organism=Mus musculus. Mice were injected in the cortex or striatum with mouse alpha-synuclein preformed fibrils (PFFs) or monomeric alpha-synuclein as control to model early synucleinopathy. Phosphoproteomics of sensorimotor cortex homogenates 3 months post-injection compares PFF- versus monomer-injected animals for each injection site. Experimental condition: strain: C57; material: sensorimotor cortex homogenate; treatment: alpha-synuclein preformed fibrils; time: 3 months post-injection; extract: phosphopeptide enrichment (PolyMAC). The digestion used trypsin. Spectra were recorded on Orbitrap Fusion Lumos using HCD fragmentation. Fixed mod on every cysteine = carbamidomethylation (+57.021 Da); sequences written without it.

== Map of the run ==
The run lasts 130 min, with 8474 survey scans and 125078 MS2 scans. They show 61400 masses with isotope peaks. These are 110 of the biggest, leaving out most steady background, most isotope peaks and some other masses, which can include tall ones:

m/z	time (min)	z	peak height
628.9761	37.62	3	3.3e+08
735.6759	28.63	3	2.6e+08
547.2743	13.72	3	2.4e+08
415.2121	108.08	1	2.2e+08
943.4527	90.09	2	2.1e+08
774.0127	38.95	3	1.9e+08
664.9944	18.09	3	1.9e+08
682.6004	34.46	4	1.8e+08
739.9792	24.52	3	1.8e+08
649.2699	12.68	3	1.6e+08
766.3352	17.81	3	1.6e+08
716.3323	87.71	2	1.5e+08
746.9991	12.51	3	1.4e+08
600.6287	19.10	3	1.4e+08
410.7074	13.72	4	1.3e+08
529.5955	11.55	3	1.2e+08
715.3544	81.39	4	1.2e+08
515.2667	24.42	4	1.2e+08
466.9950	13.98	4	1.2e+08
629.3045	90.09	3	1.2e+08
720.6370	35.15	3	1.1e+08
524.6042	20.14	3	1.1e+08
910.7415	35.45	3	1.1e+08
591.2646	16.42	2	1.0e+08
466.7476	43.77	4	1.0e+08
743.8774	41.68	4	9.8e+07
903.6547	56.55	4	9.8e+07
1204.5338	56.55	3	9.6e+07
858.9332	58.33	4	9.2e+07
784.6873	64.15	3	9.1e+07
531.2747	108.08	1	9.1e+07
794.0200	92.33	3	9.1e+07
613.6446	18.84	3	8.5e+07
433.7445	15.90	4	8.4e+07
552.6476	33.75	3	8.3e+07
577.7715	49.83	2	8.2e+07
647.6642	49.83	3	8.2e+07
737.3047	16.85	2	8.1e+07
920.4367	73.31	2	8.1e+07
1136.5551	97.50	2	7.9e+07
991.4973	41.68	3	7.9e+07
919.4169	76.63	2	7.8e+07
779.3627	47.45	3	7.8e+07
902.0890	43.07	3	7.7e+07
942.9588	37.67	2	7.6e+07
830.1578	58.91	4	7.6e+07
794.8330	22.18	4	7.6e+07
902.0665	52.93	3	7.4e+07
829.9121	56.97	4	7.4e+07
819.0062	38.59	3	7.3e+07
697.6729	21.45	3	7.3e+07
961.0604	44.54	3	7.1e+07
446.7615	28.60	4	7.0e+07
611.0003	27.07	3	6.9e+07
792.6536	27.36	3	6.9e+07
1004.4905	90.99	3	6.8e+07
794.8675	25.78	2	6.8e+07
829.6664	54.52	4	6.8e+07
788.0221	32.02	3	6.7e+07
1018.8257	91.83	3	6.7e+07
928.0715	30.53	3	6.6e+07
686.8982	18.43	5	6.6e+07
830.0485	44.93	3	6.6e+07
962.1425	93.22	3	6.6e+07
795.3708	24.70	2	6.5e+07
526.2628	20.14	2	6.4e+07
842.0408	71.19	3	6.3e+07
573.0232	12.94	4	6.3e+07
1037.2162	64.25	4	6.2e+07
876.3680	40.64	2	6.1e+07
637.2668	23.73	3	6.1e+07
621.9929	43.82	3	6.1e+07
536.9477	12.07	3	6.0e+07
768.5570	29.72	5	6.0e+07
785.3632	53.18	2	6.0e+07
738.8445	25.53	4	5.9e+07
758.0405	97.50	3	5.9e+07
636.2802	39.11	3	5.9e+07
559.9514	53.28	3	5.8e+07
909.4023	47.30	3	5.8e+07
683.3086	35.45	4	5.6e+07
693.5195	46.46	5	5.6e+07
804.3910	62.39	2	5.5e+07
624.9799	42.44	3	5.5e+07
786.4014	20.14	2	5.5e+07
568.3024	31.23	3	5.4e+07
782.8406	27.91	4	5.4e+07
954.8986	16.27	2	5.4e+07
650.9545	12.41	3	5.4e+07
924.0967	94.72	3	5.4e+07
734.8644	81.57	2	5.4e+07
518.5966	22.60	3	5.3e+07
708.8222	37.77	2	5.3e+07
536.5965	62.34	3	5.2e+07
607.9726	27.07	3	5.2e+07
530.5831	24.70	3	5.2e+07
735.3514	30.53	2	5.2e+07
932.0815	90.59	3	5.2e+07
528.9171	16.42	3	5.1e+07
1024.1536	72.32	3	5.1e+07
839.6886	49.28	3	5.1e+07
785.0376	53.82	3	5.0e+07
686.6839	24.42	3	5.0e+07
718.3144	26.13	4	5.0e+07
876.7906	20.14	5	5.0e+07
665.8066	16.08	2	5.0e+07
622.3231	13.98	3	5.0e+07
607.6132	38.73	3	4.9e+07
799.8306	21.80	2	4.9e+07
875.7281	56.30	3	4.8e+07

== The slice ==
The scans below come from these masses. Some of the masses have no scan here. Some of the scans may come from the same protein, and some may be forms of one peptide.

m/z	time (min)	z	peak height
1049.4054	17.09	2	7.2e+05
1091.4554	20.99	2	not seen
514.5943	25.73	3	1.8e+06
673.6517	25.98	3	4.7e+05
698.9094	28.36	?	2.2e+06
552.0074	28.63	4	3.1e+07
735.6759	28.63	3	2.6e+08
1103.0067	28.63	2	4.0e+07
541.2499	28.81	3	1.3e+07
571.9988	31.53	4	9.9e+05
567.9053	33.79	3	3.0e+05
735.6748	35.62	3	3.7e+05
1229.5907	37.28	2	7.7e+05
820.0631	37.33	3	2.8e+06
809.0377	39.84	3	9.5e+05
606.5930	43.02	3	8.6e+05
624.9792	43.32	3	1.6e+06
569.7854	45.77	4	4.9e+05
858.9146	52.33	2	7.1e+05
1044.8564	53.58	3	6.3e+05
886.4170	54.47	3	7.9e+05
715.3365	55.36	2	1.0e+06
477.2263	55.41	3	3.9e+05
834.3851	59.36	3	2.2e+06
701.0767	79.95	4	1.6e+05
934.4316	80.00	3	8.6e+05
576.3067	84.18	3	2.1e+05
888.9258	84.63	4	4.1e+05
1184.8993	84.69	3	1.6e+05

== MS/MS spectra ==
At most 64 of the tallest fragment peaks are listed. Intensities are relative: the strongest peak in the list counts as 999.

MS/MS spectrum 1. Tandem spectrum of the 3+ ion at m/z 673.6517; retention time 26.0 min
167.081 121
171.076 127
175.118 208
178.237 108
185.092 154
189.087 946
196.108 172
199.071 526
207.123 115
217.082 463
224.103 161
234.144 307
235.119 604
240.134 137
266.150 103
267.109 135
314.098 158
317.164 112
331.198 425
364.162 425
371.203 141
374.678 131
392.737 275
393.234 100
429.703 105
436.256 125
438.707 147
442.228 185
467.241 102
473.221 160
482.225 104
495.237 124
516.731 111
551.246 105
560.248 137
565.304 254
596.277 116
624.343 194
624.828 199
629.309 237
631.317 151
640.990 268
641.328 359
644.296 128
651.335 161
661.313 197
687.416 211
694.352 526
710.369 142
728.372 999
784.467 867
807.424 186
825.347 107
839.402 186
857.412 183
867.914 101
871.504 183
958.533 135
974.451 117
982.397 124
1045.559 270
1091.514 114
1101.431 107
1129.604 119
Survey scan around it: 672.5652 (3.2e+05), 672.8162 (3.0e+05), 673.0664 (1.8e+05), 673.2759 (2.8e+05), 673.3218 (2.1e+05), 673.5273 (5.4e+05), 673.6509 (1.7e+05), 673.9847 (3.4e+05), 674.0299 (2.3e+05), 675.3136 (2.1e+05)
Interpretation: S[+79.9663]PGRGSHSQSSSPGALTLGR
Conf.: likely
Runners-up: SPGRGS[+79.9663]HSQSSSPGALTLGR (unlikely); SPGRGSHS[+79.9663]QSSSPGALTLGR (unlikely)
Too few site-determining ions to place the modification firmly.
Matched peaks, assuming the first: 175.12 (y1), 687.42 (y7), 784.47 (y8), 392.74 (y8^2+), 871.50 (y9), 436.26 (y9^2+), 958.53 (y10), 1045.56 (y11), 167.08 (b2-H3PO4), 224.10 (b3-H3PO4), 661.31 (b7-H3PO4), 374.68 (b8-H3PO4^2+), 438.71 (b9-H3PO4^2+), 482.23 (b10-H3PO4^2+), 640.99 (parent-H3PO4^3+), 641.33 (parent-H3PO4^3+ isotope)

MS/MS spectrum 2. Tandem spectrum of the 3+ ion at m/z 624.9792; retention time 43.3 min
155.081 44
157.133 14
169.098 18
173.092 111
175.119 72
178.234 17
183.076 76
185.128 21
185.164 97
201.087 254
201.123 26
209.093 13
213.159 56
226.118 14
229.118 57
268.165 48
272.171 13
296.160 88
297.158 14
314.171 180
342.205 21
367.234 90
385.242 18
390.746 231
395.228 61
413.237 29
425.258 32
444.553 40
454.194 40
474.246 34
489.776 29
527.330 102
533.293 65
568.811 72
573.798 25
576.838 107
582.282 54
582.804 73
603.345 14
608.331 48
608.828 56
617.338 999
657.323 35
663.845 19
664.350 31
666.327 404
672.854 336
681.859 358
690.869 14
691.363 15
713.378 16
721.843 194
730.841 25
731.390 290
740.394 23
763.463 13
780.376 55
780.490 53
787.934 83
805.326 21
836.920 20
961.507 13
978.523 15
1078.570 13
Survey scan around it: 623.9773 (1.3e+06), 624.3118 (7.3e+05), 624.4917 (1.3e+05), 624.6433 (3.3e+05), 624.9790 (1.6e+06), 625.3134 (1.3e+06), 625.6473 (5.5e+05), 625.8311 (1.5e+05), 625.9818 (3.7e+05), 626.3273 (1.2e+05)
Interpretation: EALVEPASES[+79.9663]PRPALAR
Conf.: confident
Runners-up: none found
Matched peaks: 175.12 (y1), 527.33 (y5), 780.49 (y7), 390.75 (y7^2+), 474.25 (y8^2+), 582.28 (y10^2+), 666.33 (y12^2+), 730.84 (y13^2+), 780.38 (y14^2+), 836.92 (y15^2+), 201.09 (b2), 314.17 (b3), 413.24 (b4), 763.46 (y7-NH3), 425.26 (y8-H3PO4^2+), 489.78 (y9-H3PO4^2+), 533.29 (y10-H3PO4^2+), 568.81 (y11-H3PO4^2+), 617.34 (y12-H3PO4^2+), 657.32 (y12-H2O^2+), 681.86 (y13-H3PO4^2+), 721.84 (y13-H2O^2+), 731.39 (y14-H3PO4^2+), 787.93 (y15-H3PO4^2+), 183.08 (b2-H2O), 296.16 (b3-H2O), 395.23 (b4-H2O), 173.09 (a2), 385.24 (a4), 157.13 (internal AL-CO), 169.10 (internal PA), 185.13 (internal AL), 185.16 (internal LV-CO), 201.12 (internal VE-CO), 213.16 (internal LV), 229.12 (internal VE), 342.21 (internal LVE)

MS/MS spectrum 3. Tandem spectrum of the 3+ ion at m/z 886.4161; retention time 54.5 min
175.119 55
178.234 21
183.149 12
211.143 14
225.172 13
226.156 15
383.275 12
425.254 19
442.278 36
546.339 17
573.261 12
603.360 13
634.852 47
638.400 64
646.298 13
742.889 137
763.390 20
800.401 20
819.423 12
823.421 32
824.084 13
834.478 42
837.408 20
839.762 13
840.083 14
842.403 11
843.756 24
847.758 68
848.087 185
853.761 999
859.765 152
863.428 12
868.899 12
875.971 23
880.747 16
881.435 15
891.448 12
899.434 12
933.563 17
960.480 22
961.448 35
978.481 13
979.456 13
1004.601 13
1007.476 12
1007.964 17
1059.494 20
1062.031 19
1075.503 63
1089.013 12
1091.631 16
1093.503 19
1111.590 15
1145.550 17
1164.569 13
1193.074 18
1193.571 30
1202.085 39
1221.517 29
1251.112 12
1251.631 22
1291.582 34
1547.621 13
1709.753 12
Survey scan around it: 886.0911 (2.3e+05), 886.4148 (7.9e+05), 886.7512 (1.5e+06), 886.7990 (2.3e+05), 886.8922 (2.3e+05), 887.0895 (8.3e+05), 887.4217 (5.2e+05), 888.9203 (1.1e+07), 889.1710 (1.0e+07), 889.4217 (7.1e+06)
Interpretation: RLLYGCAGS[+79.9663]DSECSAVGRPVPLGR
Conf.: probable
Runners-up: RLLYGCAGSDS[+79.9663]ECSAVGRPVPLGR (unlikely)
Too few site-determining ions to place the modification firmly.
Matched peaks, assuming the first: 175.12 (y1), 442.28 (y4), 638.40 (y6), 634.85 (y12^2+), 742.89 (y14^2+), 800.40 (y15^2+), 383.28 (b3), 546.34 (b4), 603.36 (b5), 763.39 (b6), 891.45 (b8), 425.25 (y4-NH3), 933.56 (y9-NH3), 1004.60 (y10-NH3), 1091.63 (y11-NH3), 863.43 (y17-H3PO4^2+), 1007.48 (y20-H3PO4^2+), 1145.55 (y22-H3PO4^2+), 1202.09 (y23-H3PO4^2+), 960.48 (b9-H3PO4), 1075.50 (b10-H3PO4), 1291.58 (b12-H3PO4), 646.30 (b12-H3PO4^2+), 961.45 (b18-H3PO4^2+), 1059.49 (b20-H3PO4^2+), 1164.57 (b22-H3PO4^2+), 1193.07 (b23-H3PO4^2+), 853.76 (parent-H3PO4^3+), 880.75 (parent-NH3^3+), 183.15 (internal PL-CO), 211.14 (internal PL), 1193.57 (b23-H3PO4^2+ isotope)

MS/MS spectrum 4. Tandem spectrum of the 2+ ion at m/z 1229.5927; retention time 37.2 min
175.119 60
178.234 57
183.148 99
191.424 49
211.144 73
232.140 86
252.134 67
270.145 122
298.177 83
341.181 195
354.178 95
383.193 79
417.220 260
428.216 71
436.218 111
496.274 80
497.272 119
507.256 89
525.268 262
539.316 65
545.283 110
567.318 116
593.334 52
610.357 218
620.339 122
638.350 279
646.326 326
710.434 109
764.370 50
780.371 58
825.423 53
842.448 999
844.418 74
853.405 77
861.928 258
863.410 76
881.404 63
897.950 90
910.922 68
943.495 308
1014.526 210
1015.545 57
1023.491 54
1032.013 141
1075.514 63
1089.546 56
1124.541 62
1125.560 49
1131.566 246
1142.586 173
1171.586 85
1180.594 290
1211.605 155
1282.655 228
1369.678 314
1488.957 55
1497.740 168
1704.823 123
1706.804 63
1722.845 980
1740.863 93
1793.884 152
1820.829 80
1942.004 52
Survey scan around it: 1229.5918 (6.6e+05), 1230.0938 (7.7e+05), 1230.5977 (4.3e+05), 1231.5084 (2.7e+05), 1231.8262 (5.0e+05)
Interpretation: LPSPTAAPQQSAS[+79.9663]QATPVTQGQGR
Conf.: confident
Runners-up: none found
Matched peaks: 175.12 (y1), 232.14 (y2), 417.22 (y4), 545.28 (y5), 646.33 (y6), 842.45 (y8), 943.50 (y9), 1014.53 (y10), 1142.59 (y11), 1820.83 (y17), 910.92 (y17^2+), 211.14 (b2), 298.18 (b3), 496.27 (b5), 567.32 (b6), 638.35 (b7), 825.42 (y8-NH3), 1125.56 (y11-NH3), 1211.61 (y12-H3PO4), 1282.66 (y13-H3PO4), 1369.68 (y14-H3PO4), 1497.74 (y15-H3PO4), 1722.85 (y17-H3PO4), 861.93 (y17-H3PO4^2+), 1793.88 (y18-H3PO4), 1032.01 (y21-H3PO4^2+), 620.34 (b7-H2O), 1131.57 (b12-H2O), 183.15 (a2), 539.32 (a6), 610.36 (a7), 1180.59 (parent-H3PO4^2+), 252.13 (internal PTA-H2O), 270.15 (internal PTA), 341.18 (internal PTAA), 354.18 (internal PQQ), 383.19 (internal PSPT), 525.27 (internal PSPTAA)

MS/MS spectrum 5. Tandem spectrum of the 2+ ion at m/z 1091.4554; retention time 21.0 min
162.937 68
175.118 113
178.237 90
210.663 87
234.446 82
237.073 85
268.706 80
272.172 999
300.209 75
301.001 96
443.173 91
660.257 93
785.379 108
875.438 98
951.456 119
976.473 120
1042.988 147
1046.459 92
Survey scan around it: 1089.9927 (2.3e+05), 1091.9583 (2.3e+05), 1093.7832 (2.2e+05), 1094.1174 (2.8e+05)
Interpretation: MPTQSDEEKSPS[+79.9663]PTAEDPR
Conf.: likely
Runners-up: MPTQSDEEKS[+79.9663]PSPTAEDPR (unlikely)
Too few site-determining ions to place the modification firmly.
Matched peaks, assuming the first: 175.12 (y1), 272.17 (y2), 785.38 (y7), 660.26 (b6), 1046.46 (b9), 951.46 (y9-H3PO4)

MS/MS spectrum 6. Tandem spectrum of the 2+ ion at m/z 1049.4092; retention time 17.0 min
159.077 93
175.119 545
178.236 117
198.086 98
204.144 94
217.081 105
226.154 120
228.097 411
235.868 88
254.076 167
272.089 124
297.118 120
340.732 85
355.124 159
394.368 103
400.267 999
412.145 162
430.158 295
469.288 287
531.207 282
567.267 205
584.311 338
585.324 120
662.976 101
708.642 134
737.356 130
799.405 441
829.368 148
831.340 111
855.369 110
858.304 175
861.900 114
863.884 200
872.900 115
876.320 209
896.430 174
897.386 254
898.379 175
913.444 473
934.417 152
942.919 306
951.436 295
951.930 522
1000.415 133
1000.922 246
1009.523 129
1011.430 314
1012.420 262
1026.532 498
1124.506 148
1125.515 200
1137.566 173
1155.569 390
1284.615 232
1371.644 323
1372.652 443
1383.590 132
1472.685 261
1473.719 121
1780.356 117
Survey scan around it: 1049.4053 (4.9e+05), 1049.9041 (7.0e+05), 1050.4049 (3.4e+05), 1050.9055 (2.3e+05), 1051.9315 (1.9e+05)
Interpretation: SAS[+79.9663]SDTSEELNSQDS[+79.9663]PKR
Conf.: likely
Runners-up: SASS[+79.9663]DTSEELNSQDS[+79.9663]PKR (unlikely); SASSDT[+79.9663]SEELNSQDS[+79.9663]PKR (unlikely)
Too few site-determining ions to place the modification firmly.
Matched peaks, assuming the first: 175.12 (y1), 400.27 (y3), 567.27 (y4), 897.39 (y7), 1011.43 (y8), 1124.51 (y9), 159.08 (b2), 469.29 (y4-H3PO4), 584.31 (y5-H3PO4), 799.41 (y7-H3PO4), 913.44 (y8-H3PO4), 1026.53 (y9-H3PO4), 1155.57 (y10-H3PO4), 1284.62 (y11-H3PO4), 1371.64 (y12-H3PO4), 228.10 (b3-H3PO4), 430.16 (b5-H3PO4), 531.21 (b6-H3PO4), 876.32 (b9-H3PO4), 1000.42 (parent-H3PO4^2+), 217.08 (internal DT), 226.15 (internal PK), 1000.92 (parent-H3PO4^2+ isotope), 1125.52 (y9 isotope), 1372.65 (y12-H3PO4 isotope)

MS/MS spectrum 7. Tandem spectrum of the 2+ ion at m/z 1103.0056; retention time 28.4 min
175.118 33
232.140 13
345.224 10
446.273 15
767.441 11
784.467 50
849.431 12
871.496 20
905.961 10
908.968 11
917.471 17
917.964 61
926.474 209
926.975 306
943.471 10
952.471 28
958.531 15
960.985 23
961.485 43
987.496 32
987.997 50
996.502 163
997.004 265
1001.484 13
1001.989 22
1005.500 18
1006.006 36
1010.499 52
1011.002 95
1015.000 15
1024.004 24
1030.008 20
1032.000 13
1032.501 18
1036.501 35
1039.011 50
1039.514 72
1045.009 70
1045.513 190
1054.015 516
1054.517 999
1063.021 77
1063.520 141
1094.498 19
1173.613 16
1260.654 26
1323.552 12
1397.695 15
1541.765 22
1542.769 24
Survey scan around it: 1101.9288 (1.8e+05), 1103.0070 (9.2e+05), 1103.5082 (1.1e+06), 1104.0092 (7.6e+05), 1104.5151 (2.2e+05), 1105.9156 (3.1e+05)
Interpretation: DAS[+79.9663]PGRGSHSQSSSPGALTLGR
Conf.: confident
Runners-up: none found
Matched peaks: 175.12 (y1), 232.14 (y2), 345.22 (y3), 446.27 (y4), 784.47 (y8), 871.50 (y9), 958.53 (y10), 1173.61 (y12), 1260.65 (y13), 1541.77 (y16), 849.43 (y17^2+), 926.47 (y19^2+), 767.44 (y8-NH3), 917.47 (y19-H2O^2+), 917.96 (y19-NH3^2+), 960.99 (y20-H3PO4^2+), 996.50 (y21-H3PO4^2+), 1054.02 (parent-H3PO4^2+), 1094.50 (parent-NH3^2+), 926.98 (y19^2+ isotope), 961.49 (y20-H3PO4^2+ isotope), 997.00 (y21-H3PO4^2+ isotope), 1054.52 (parent-H3PO4^2+ isotope), 1542.77 (y16 isotope)

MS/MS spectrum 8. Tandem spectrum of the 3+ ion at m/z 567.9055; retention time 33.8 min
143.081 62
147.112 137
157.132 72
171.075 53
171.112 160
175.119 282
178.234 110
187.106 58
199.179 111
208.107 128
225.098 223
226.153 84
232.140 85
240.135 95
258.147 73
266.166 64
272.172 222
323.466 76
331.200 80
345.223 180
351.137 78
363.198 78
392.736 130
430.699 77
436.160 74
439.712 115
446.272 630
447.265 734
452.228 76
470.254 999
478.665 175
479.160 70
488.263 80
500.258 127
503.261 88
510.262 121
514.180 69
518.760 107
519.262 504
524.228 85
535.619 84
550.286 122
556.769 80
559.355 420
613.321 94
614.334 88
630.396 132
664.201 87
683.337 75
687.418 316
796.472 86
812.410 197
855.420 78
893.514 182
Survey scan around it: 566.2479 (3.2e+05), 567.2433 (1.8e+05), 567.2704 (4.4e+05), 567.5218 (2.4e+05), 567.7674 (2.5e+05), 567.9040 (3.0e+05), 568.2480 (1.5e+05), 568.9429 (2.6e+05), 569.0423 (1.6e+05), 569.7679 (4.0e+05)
Interpretation: GSHS[+79.9663]QSSS[+79.9663]PGALTLGR
Conf.: unlikely
Runners-up: GS[+79.9663]HSQSSS[+79.9663]PGALTLGR (unlikely); GSHS[+79.9663]QSS[+79.9663]SPGALTLGR (unlikely); GSHSQS[+79.9663]SS[+79.9663]PGALTLGR (unlikely)
Too few site-determining ions to place the modification firmly.
Matched peaks, assuming the first: 175.12 (y1), 232.14 (y2), 345.22 (y3), 446.27 (y4), 559.36 (y5), 630.40 (y6), 687.42 (y7), 392.74 (y8^2+), 664.20 (b6), 351.14 (b4-H3PO4)

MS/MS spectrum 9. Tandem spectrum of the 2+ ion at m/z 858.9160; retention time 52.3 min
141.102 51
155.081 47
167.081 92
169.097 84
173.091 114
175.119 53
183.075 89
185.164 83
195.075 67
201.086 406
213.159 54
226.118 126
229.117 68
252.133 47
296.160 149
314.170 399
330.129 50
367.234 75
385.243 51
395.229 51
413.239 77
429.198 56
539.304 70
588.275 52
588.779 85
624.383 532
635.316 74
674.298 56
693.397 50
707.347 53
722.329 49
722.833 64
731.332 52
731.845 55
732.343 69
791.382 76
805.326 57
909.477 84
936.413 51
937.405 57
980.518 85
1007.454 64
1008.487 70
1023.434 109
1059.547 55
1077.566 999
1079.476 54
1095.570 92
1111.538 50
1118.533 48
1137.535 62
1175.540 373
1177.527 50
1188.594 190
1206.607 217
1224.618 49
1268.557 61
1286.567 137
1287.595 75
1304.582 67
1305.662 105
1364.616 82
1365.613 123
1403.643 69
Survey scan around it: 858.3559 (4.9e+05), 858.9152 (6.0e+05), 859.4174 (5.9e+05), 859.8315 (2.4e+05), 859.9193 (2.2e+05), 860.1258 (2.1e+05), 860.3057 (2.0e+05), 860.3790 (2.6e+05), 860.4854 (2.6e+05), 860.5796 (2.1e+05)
Relative to scan 2, the neutral mass is about 156.10 Da lighter. Shared peaks include that scan's b2, b3 and b4. Shifted by that mass, divided by the ion's charge: that scan's y7 to 624.38 (y6 here), y12^2+ to 588.28 (y11^2+ here).
Interpretation: EALVEPASES[+79.9663]PRPALA
Conf.: confident
Runners-up: none found
Matched peaks: 624.38 (y6), 791.38 (y7), 1007.45 (y9), 1175.54 (y11), 588.28 (y11^2+), 1304.58 (y12), 1403.64 (y13), 201.09 (b2), 314.17 (b3), 413.24 (b4), 722.33 (b13^2+), 693.40 (y7-H3PO4), 909.48 (y9-H3PO4), 980.52 (y10-H3PO4), 1077.57 (y11-H3PO4), 1206.61 (y12-H3PO4), 1286.57 (y12-H2O), 183.08 (b2-H2O), 296.16 (b3-H2O), 395.23 (b4-H2O), 173.09 (a2), 385.24 (a4), 141.10 (internal PA-CO), 169.10 (internal PA), 185.16 (internal LV-CO), 213.16 (internal LV), 229.12 (internal VE), 722.83 (b13^2+ isotope)

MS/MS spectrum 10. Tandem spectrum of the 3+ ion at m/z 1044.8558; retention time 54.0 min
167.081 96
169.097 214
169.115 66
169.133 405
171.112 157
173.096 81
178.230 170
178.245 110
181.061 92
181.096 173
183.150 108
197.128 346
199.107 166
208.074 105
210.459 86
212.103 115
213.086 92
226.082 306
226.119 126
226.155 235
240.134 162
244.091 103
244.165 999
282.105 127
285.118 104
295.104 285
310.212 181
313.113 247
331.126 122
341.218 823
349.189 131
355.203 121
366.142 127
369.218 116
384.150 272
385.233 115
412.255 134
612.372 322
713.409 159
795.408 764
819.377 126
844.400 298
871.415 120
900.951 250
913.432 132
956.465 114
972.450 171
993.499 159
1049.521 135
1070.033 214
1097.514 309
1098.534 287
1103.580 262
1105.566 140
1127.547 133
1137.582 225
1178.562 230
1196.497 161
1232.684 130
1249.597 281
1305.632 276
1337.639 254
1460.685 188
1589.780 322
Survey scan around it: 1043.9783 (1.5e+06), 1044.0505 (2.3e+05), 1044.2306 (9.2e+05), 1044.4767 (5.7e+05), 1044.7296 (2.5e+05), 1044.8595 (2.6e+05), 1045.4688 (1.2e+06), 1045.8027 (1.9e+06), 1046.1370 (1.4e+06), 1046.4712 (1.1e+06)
Interpretation: not identified

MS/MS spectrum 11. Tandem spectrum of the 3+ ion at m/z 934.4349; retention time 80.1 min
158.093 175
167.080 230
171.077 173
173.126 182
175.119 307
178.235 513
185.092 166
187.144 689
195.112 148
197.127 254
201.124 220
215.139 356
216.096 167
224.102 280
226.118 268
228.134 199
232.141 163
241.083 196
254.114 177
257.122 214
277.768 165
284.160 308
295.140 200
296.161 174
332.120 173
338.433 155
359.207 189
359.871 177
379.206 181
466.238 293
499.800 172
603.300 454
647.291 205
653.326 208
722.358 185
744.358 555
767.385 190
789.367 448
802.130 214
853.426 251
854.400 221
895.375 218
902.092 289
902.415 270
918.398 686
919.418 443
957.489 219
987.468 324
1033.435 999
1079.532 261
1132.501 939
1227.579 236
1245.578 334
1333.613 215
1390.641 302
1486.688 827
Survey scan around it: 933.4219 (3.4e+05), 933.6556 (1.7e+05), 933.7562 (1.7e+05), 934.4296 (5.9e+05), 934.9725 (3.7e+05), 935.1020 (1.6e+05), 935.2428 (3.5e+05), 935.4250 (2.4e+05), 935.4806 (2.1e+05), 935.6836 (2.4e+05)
Interpretation: TLS[+79.9663]FDTSKLNQPGSIVDEGEHSFGR
Conf.: probable
Runners-up: none found
Matched peaks: 175.12 (y1), 232.14 (y2), 379.21 (y3), 466.24 (y4), 603.30 (y5), 789.37 (y7), 918.40 (y8), 1033.44 (y9), 1132.50 (y10), 1245.58 (y11), 1486.69 (y14), 1079.53 (y20^2+), 215.14 (b2), 158.09 (y1-NH3), 1227.58 (y11-H2O), 197.13 (b2-H2O), 284.16 (b3-H3PO4), 187.14 (a2), 173.13 (internal SI-CO), 201.12 (internal SI), 226.12 (internal QP), 228.13 (internal LN)

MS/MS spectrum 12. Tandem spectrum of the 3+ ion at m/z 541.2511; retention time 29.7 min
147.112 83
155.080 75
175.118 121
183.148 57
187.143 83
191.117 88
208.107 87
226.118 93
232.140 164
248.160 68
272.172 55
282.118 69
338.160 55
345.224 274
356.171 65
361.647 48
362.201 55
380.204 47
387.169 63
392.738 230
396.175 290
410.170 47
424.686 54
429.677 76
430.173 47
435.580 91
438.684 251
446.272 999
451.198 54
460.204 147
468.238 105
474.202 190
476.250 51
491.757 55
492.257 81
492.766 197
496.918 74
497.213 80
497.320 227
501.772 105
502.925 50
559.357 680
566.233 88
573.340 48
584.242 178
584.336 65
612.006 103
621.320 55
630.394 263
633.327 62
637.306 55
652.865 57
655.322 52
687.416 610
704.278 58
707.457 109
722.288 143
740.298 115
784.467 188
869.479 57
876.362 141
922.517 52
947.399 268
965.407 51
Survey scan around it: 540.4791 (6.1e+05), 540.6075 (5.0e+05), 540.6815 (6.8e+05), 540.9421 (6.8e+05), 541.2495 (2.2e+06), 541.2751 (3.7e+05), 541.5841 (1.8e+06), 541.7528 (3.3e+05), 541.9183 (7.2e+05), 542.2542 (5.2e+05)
Compared with scan 7, the neutral mass is about 583.27 Da lighter. The peaks in common include scan 7's y1, y2, y3, y4 and y8.
Interpretation: GSHSQSSS[+79.9663]PGALTLGR
Conf.: possible
Runners-up: GSHSQSS[+79.9663]SPGALTLGR (unlikely)
Too few site-determining ions to place the modification firmly.
Matched peaks, assuming the first: 175.12 (y1), 232.14 (y2), 345.22 (y3), 446.27 (y4), 559.36 (y5), 630.39 (y6), 687.42 (y7), 784.47 (y8), 392.74 (y8^2+), 282.12 (b3), 497.21 (b5), 584.24 (b6), 566.23 (b6-H2O), 740.30 (b8-H3PO4), 965.41 (b11-H3PO4), 155.08 (internal PG), 226.12 (internal PGA)

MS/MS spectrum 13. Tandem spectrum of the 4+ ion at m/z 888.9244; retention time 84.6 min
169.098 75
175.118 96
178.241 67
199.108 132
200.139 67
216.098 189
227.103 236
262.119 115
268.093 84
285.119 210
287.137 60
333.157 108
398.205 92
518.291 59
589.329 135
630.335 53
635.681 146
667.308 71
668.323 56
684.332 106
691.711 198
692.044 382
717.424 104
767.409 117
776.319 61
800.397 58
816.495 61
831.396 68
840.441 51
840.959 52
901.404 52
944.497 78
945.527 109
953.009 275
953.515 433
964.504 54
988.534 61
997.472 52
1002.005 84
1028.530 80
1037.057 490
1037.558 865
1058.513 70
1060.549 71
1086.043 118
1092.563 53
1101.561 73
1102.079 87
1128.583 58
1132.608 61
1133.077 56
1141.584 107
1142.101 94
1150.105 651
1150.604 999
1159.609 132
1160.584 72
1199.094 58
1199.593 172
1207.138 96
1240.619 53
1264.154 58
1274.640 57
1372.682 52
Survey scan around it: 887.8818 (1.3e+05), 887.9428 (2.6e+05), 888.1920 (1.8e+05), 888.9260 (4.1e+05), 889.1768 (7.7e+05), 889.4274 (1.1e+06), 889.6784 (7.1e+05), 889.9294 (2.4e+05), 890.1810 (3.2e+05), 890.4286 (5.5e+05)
Interpretation: SQS[+79.9663]LTNAFNLPEPAPPRPS[+79.9663]LSQDEVKAETIR
Conf.: possible
Runners-up: SQS[+79.9663]LTNAFNLPEPAPPRPSLS[+79.9663]QDEVKAETIR (possible); SQSLT[+79.9663]NAFNLPEPAPPRPS[+79.9663]LSQDEVKAETIR (unlikely); SQSLT[+79.9663]NAFNLPEPAPPRPSLS[+79.9663]QDEVKAETIR (unlikely)
Too few site-determining ions to place the modification firmly.
Matched peaks, assuming the first: 175.12 (y1), 518.29 (y4), 589.33 (y5), 717.42 (y6), 816.50 (y7), 945.53 (y8), 1060.55 (y9), 1002.01 (y17^2+), 1086.04 (y19^2+), 1199.09 (y21^2+), 216.10 (b2), 953.01 (y17-H3PO4^2+), 988.53 (y18-H3PO4^2+), 1037.06 (y19-H3PO4^2+), 1150.11 (y21-H3PO4^2+), 285.12 (b3-H3PO4), 398.21 (b4-H3PO4), 684.33 (b7-H3PO4), 831.40 (b8-H3PO4), 1058.51 (b10-H3PO4), 287.14 (internal TNA), 333.16 (internal NAF), 953.52 (y17-H3PO4^2+ isotope), 1037.56 (y19-H3PO4^2+ isotope), 1150.60 (y21-H3PO4^2+ isotope)

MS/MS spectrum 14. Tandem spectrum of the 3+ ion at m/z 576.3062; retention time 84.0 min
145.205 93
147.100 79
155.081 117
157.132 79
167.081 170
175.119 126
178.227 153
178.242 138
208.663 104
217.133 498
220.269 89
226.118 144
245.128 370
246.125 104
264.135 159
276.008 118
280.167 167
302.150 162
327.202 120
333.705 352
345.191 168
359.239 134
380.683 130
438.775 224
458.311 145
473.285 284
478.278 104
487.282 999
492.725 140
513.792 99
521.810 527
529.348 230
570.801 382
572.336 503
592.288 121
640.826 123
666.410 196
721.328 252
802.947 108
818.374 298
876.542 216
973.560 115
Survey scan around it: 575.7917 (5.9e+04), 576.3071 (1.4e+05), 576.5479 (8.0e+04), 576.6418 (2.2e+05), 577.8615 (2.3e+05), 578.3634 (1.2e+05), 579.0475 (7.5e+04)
Interpretation: AGPFLTPS[+79.9663]PLHAVALR
Conf.: confident
Runners-up: none found
Matched peaks: 175.12 (y1), 359.24 (y3), 458.31 (y4), 529.35 (y5), 666.41 (y6), 333.71 (y6^2+), 876.54 (y8), 438.78 (y8^2+), 570.80 (y10^2+), 226.12 (b3), 473.29 (y9-H3PO4^2+), 521.81 (y10-H3PO4^2+), 572.34 (y11-H3PO4^2+), 302.15 (internal GPF)

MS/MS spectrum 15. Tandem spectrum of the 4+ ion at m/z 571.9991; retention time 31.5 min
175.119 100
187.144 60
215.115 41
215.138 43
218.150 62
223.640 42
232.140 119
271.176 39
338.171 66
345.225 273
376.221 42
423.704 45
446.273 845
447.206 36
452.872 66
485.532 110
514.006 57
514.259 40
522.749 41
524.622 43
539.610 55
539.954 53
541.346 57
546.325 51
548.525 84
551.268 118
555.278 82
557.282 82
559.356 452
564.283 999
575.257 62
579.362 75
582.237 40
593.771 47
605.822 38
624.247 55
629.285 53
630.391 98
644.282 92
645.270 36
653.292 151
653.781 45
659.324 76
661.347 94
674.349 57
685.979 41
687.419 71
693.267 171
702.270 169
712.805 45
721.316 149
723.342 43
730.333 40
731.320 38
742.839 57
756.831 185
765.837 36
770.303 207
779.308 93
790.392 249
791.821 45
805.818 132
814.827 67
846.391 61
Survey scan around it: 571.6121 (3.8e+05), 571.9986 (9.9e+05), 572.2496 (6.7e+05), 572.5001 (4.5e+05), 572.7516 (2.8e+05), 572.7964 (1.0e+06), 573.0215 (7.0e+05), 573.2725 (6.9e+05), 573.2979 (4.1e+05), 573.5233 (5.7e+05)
Interpretation: DAS[+79.9663]PGRGSHSQSSS[+79.9663]PGALTLGR
Conf.: possible
Runners-up: DASPGRGSHS[+79.9663]QSSS[+79.9663]PGALTLGR (unlikely); DAS[+79.9663]PGRGSHSQSS[+79.9663]SPGALTLGR (unlikely); DASPGRGS[+79.9663]HSQSSS[+79.9663]PGALTLGR (unlikely)
Too few site-determining ions to place the modification firmly.
Matched peaks, assuming the first: 175.12 (y1), 232.14 (y2), 345.23 (y3), 446.27 (y4), 223.64 (y4^2+), 559.36 (y5), 630.39 (y6), 687.42 (y7), 624.25 (b12^2+), 215.12 (y2-NH3), 541.35 (y5-H2O), 271.18 (y5-H2O^2+), 730.33 (y14-H2O^2+), 575.26 (b12-H3PO4^2+), 702.27 (b14-H3PO4^2+), 779.31 (b16-H3PO4^2+), 814.83 (b17-H3PO4^2+)

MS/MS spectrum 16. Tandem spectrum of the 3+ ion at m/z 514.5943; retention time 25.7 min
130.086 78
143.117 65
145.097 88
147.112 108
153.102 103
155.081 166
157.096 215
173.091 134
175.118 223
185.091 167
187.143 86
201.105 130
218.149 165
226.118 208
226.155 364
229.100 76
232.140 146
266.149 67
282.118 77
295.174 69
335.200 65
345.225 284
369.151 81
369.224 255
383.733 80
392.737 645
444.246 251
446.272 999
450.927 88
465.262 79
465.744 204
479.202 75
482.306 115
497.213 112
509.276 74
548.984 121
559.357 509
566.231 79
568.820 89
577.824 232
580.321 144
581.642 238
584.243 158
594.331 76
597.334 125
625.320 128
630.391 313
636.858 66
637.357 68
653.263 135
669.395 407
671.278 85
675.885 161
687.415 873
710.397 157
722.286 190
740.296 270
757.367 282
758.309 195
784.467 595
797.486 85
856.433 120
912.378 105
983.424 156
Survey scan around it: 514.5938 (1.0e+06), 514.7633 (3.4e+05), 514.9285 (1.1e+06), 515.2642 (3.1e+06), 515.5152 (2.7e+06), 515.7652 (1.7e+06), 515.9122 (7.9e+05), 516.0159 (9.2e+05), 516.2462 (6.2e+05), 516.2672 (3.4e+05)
Relative to scan 7, this peptide measures about 663.24 Da lighter. The peaks in common include scan 7's y1, y2, y3, y4 and y8.
Interpretation: GSHSQSSSPGALTLGR
Conf.: confident
Runners-up: none found
Matched peaks: 175.12 (y1), 232.14 (y2), 345.23 (y3), 446.27 (y4), 559.36 (y5), 630.39 (y6), 687.42 (y7), 784.47 (y8), 392.74 (y8^2+), 282.12 (b3), 369.15 (b4), 497.21 (b5), 584.24 (b6), 671.28 (b7), 758.31 (b8), 912.38 (b10), 983.42 (b11), 383.73 (y8-H2O^2+), 479.20 (b5-H2O), 566.23 (b6-H2O), 653.26 (b7-H2O), 740.30 (b8-H2O), 155.08 (internal PG), 157.10 (internal SP-CO), 185.09 (internal SP), 226.12 (internal PGA)
Further peaks fit a co-eluting peptide: TAVCDIPPR (2+), giving 173.09 (b2), 369.22 (y3), 482.31 (y4), 597.33 (y5), 757.37 (y6), 856.43 (y7)

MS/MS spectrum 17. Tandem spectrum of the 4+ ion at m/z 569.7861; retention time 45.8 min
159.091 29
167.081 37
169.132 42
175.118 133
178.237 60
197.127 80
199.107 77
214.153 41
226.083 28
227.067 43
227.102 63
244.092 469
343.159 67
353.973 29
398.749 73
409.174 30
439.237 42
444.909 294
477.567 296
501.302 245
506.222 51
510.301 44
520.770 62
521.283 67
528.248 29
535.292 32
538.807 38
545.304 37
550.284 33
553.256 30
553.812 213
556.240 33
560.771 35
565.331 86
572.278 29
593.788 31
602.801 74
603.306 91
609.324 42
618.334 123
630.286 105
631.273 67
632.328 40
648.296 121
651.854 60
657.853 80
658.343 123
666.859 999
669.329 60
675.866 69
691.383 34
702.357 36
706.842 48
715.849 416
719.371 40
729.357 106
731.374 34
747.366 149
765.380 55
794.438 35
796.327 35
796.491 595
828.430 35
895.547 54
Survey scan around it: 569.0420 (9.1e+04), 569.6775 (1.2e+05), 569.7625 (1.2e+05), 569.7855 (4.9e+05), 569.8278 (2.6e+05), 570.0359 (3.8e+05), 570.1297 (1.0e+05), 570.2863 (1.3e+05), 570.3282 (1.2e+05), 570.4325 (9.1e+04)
Interpretation: QIDSFGVVPESGSLKS[+79.9663]PHRR
Conf.: possible
Runners-up: QIDSFGVVPESGS[+79.9663]LKSPHRR (unlikely); QIDSFGVVPES[+79.9663]GSLKSPHRR (unlikely)
Too few site-determining ions to place the modification firmly.
Matched peaks, assuming the first: 175.12 (y1), 565.33 (y4), 602.80 (y10^2+), 715.85 (y12^2+), 477.57 (y12^3+), 765.38 (y13^2+), 648.30 (b6), 747.37 (b7), 510.30 (y9-H3PO4^2+), 550.28 (y9-H2O^2+), 553.81 (y10-H3PO4^2+), 618.33 (y11-H3PO4^2+), 666.86 (y12-H3PO4^2+), 706.84 (y12-H2O^2+), 794.44 (y15-H3PO4^2+), 630.29 (b6-H2O), 631.27 (b6-NH3), 729.36 (b7-H2O), 828.43 (b8-H2O), 214.15 (a2), 719.37 (a7), 169.13 (internal VP-CO), 197.13 (internal VP), 199.11 (internal PE-CO), 227.10 (internal PE), 603.31 (y10^2+ isotope)

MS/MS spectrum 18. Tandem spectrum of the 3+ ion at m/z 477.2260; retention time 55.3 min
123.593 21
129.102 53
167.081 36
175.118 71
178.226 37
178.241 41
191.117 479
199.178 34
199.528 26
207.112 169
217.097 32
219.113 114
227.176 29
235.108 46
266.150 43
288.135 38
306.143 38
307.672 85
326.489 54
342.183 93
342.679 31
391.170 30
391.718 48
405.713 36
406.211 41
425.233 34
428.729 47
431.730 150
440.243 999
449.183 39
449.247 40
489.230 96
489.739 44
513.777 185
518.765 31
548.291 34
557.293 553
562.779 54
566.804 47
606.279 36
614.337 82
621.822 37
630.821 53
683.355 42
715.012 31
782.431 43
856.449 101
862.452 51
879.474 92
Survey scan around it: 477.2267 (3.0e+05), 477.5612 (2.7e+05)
Interpretation: AFSFPVS[+79.9663]PERGR
Conf.: confident
Runners-up: none found
Matched peaks: 175.12 (y1), 614.34 (y5), 307.67 (y5^2+), 391.17 (y6^2+), 489.23 (y8^2+), 606.28 (y10^2+), 219.11 (b2), 306.14 (b3), 683.36 (y6-H3PO4), 342.18 (y6-H3PO4^2+), 782.43 (y7-H3PO4), 391.72 (y7-H3PO4^2+), 879.47 (y8-H3PO4), 440.24 (y8-H3PO4^2+), 513.78 (y9-H3PO4^2+), 557.29 (y10-H3PO4^2+), 630.82 (y11-H3PO4^2+), 288.14 (b3-H2O), 191.12 (a2), 207.11 (internal FS-CO), 217.10 (internal FS-H2O), 235.11 (internal FS)

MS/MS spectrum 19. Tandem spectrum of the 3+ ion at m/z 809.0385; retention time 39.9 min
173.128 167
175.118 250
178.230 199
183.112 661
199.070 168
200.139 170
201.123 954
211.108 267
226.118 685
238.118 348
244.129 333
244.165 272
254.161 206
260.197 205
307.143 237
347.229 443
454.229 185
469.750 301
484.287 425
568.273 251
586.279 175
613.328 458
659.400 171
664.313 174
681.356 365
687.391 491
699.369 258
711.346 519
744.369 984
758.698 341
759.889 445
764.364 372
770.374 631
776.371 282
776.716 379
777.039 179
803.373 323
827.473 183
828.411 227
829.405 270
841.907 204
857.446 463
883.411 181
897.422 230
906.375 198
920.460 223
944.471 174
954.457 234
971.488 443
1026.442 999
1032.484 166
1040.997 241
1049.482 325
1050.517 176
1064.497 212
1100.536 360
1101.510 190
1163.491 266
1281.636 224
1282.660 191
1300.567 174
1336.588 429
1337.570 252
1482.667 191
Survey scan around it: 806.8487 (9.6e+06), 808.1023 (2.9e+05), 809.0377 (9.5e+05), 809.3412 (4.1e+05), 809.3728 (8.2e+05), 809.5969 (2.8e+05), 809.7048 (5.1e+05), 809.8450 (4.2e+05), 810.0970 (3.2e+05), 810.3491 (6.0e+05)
Interpretation: EVDKNLKES[+79.9663]SDENLMEHSLK
Conf.: possible
Runners-up: EVDKNLKESS[+79.9663]DENLMEHSLK (possible)
Too few site-determining ions to place the modification firmly.
Matched peaks, assuming the first: 260.20 (y2), 347.23 (y3), 484.29 (y4), 613.33 (y5), 744.37 (y6), 857.45 (y7), 971.49 (y8), 1100.54 (y9), 586.28 (b5), 699.37 (b6), 827.47 (b7), 954.46 (y8-NH3), 1032.48 (y17-H2O^2+), 211.11 (b2-H2O), 454.23 (b4-H2O), 568.27 (b5-H2O), 681.36 (b6-H2O), 469.75 (b8-H2O^2+), 201.12 (a2), 776.37 (parent-H3PO4^3+), 803.37 (parent-NH3^3+)

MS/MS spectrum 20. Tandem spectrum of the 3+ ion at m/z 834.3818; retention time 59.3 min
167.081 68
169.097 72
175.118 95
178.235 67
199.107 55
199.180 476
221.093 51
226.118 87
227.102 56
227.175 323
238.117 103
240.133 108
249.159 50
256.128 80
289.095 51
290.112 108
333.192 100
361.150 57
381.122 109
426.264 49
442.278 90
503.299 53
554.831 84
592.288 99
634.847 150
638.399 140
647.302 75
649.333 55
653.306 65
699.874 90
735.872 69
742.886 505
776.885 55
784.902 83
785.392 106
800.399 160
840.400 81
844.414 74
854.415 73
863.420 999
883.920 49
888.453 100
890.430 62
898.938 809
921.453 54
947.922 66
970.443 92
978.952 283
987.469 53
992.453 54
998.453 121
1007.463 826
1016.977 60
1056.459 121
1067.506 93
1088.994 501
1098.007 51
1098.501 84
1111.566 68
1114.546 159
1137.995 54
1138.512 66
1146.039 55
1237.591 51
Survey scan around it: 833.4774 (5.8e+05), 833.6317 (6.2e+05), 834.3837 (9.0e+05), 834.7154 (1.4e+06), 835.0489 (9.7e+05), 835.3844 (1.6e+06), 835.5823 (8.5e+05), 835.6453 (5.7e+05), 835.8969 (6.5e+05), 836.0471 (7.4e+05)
Compared with scan 3, this peptide measures about 156.10 Da lighter. Shared peaks include scan 3's y1, y4, y6, y12^2+, y14^2+ and y15^2+. Moved by the same mass: that scan's b3 to 227.18 (b2 here).
Interpretation: LLYGCAGS[+79.9663]DSECSAVGRPVPLGR
Conf.: confident
Runners-up: none found
Matched peaks: 175.12 (y1), 442.28 (y4), 638.40 (y6), 426.26 (y8^2+), 554.83 (y11^2+), 634.85 (y12^2+), 742.89 (y14^2+), 800.40 (y15^2+), 947.92 (y18^2+), 1056.46 (y20^2+), 1138.00 (y21^2+), 227.18 (b2), 863.42 (y17-H3PO4^2+), 898.94 (y18-H3PO4^2+), 978.95 (y19-H3PO4^2+), 1007.46 (y20-H3PO4^2+), 1088.99 (y21-H3PO4^2+), 199.18 (a2), 221.09 (internal YG), 289.10 (internal GCA), 381.12 (internal YGC)

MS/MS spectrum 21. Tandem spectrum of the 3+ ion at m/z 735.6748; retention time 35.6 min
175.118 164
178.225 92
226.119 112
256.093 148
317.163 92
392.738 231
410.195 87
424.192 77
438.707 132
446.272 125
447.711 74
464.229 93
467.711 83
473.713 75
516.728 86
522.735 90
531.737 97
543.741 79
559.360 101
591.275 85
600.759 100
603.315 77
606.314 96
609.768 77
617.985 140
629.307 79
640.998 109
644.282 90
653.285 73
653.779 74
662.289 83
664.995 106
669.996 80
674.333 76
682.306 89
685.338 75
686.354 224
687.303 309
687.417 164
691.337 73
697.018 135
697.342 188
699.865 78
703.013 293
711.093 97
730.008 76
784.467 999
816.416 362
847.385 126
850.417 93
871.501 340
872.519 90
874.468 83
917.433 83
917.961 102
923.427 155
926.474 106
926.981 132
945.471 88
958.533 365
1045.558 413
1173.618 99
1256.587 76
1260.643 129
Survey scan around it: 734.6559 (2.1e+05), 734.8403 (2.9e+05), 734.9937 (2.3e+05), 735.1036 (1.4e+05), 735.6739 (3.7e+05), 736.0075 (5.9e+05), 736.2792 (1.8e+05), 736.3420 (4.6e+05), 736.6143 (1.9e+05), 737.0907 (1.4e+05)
Same neutral mass as scan 7, in a different charge state, but 7 min later. The peaks in common include scan 7's y1, y4, y8, y9, y10, y12, y13 and y19^2+.
Interpretation: DAS[+79.9663]PGRGSHSQSSSPGALTLGR
Conf.: confident
Runners-up: none found
Matched peaks: 175.12 (y1), 446.27 (y4), 559.36 (y5), 687.42 (y7), 784.47 (y8), 392.74 (y8^2+), 871.50 (y9), 958.53 (y10), 1045.56 (y11), 1173.62 (y12), 1260.64 (y13), 926.47 (y19^2+), 617.99 (y19^3+), 917.96 (y19-NH3^2+), 256.09 (b3-H3PO4), 847.39 (b9-H3PO4), 424.19 (b9-H3PO4^2+), 467.71 (b10-H3PO4^2+), 531.74 (b11-H3PO4^2+), 662.29 (b14-H3PO4^2+), 703.01 (parent-H3PO4^3+), 730.01 (parent-NH3^3+), 226.12 (internal PGA), 926.98 (y19^2+ isotope)

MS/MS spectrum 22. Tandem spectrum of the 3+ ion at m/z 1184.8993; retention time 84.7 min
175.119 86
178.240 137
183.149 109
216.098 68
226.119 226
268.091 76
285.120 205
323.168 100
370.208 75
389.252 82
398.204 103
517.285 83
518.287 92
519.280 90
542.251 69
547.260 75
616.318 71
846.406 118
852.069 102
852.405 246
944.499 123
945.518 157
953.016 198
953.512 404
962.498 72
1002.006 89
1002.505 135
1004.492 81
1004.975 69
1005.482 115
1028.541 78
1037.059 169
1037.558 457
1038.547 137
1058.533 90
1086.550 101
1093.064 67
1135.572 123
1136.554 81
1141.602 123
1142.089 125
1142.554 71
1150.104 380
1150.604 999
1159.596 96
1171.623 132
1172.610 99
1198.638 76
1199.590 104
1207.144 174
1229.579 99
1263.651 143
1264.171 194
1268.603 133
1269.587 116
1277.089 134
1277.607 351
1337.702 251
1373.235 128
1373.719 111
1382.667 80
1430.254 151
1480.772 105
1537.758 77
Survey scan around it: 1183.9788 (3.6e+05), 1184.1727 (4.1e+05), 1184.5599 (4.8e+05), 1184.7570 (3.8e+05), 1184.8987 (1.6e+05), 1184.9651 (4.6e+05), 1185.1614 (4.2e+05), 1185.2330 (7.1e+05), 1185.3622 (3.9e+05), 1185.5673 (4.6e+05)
Interpretation: SQS[+79.9663]LTNAFNLPEPAPPRPS[+79.9663]LSQDEVKAETIR
Conf.: unlikely
Runners-up: SQS[+79.9663]LTNAFNLPEPAPPRPSLS[+79.9663]QDEVKAETIR (unlikely); SQSLT[+79.9663]NAFNLPEPAPPRPS[+79.9663]LSQDEVKAETIR (unlikely); SQSLT[+79.9663]NAFNLPEPAPPRPSLS[+79.9663]QDEVKAETIR (unlikely)
Too few site-determining ions to place the modification firmly.
Matched peaks, assuming the first: 175.12 (y1), 389.25 (y3), 1002.01 (y17^2+), 216.10 (b2), 953.02 (y17-H3PO4^2+), 1037.06 (y19-H3PO4^2+), 1150.10 (y21-H3PO4^2+), 285.12 (b3-H3PO4), 398.20 (b4-H3PO4), 1058.53 (b10-H3PO4), 953.51 (y17-H3PO4^2+ isotope), 1002.51 (y17^2+ isotope), 1150.60 (y21-H3PO4^2+ isotope)

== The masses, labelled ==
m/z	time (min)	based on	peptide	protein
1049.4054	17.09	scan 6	SAS[+79.9663]SDTSEELNSQDS[+79.9663]PKR (site uncertain)	Nherf1
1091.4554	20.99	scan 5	MPTQSDEEKSPS[+79.9663]PTAEDPR (site uncertain)	Mta3
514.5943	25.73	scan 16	GSHSQSSSPGALTLGR	Syn1
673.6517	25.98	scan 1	S[+79.9663]PGRGSHSQSSSPGALTLGR (site uncertain)	Syn1
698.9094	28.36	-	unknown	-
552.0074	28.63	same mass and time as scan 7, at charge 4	DAS[+79.9663]PGRGSHSQSSSPGALTLGR	Syn1
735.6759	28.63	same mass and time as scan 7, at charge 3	DAS[+79.9663]PGRGSHSQSSSPGALTLGR	Syn1
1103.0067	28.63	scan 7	DAS[+79.9663]PGRGSHSQSSSPGALTLGR	Syn1
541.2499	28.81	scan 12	GSHSQSSS[+79.9663]PGALTLGR (site uncertain)	Syn1
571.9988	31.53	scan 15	DAS[+79.9663]PGRGSHSQSSS[+79.9663]PGALTLGR (only a guess)	Syn1, if the peptide is right
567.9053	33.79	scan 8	GSHS[+79.9663]QSSS[+79.9663]PGALTLGR (only a guess)	Syn1, if the peptide is right
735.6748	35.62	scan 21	DAS[+79.9663]PGRGSHSQSSSPGALTLGR	Syn1
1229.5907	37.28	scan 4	LPSPTAAPQQSAS[+79.9663]QATPVTQGQGR	Syn1
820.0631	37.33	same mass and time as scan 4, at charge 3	LPSPTAAPQQSAS[+79.9663]QATPVTQGQGR	Syn1
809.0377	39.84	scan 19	EVDKNLKES[+79.9663]SDENLMEHSLK (site uncertain)	Bmpr2
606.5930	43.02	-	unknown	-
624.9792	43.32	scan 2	EALVEPASES[+79.9663]PRPALAR	Nherf1
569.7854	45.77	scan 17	QIDSFGVVPESGSLKS[+79.9663]PHRR (site uncertain)	Rab11fip2
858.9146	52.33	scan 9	EALVEPASES[+79.9663]PRPALA	Nherf1
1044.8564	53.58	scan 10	unknown	-
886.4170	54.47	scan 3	RLLYGCAGS[+79.9663]DSECSAVGRPVPLGR (site uncertain)	Dact3
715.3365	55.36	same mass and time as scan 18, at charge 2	AFSFPVS[+79.9663]PERGR	Dact3
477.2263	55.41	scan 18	AFSFPVS[+79.9663]PERGR	Dact3
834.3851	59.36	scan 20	LLYGCAGS[+79.9663]DSECSAVGRPVPLGR	Dact3
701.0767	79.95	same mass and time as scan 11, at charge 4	TLS[+79.9663]FDTSKLNQPGSIVDEGEHSFGR	Rab11fip2
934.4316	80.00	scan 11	TLS[+79.9663]FDTSKLNQPGSIVDEGEHSFGR	Rab11fip2
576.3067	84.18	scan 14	AGPFLTPS[+79.9663]PLHAVALR	Dact3
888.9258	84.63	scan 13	SQS[+79.9663]LTNAFNLPEPAPPRPS[+79.9663]LSQDEVKAETIR (site uncertain)	Syn1
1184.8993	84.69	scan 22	SQS[+79.9663]LTNAFNLPEPAPPRPS[+79.9663]LSQDEVKAETIR (only a guess)	Syn1, if the peptide is right

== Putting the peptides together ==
- Scans 1, 4, 7, 12, 13, 16 and 21: 5 peptides of Synapsin-1 (Syn1, O88935). These scans cover residues 425-446, 508-531 and 664-694 of its 706 residues. Scans 8, 15 and 22 may belong here too.
- Scans 2, 6 and 9: 3 peptides of Na(+)/H(+) exchange regulatory cofactor NHE-RF1 (Nherf1, P70441). These scans cover residues 266-300 of its 355 residues.
- Scans 3, 14, 18 and 20: 4 peptides of Dapper homolog 3 (Dact3, Q0PHV7). These scans cover residues 4-15, 210-225 and 488-511 of its 610 residues.
- Scans 11 and 17: 2 peptides of Rab11 family-interacting protein 2 (Rab11fip2, G3XA57). These scans cover residues 255-299 of its 512 residues.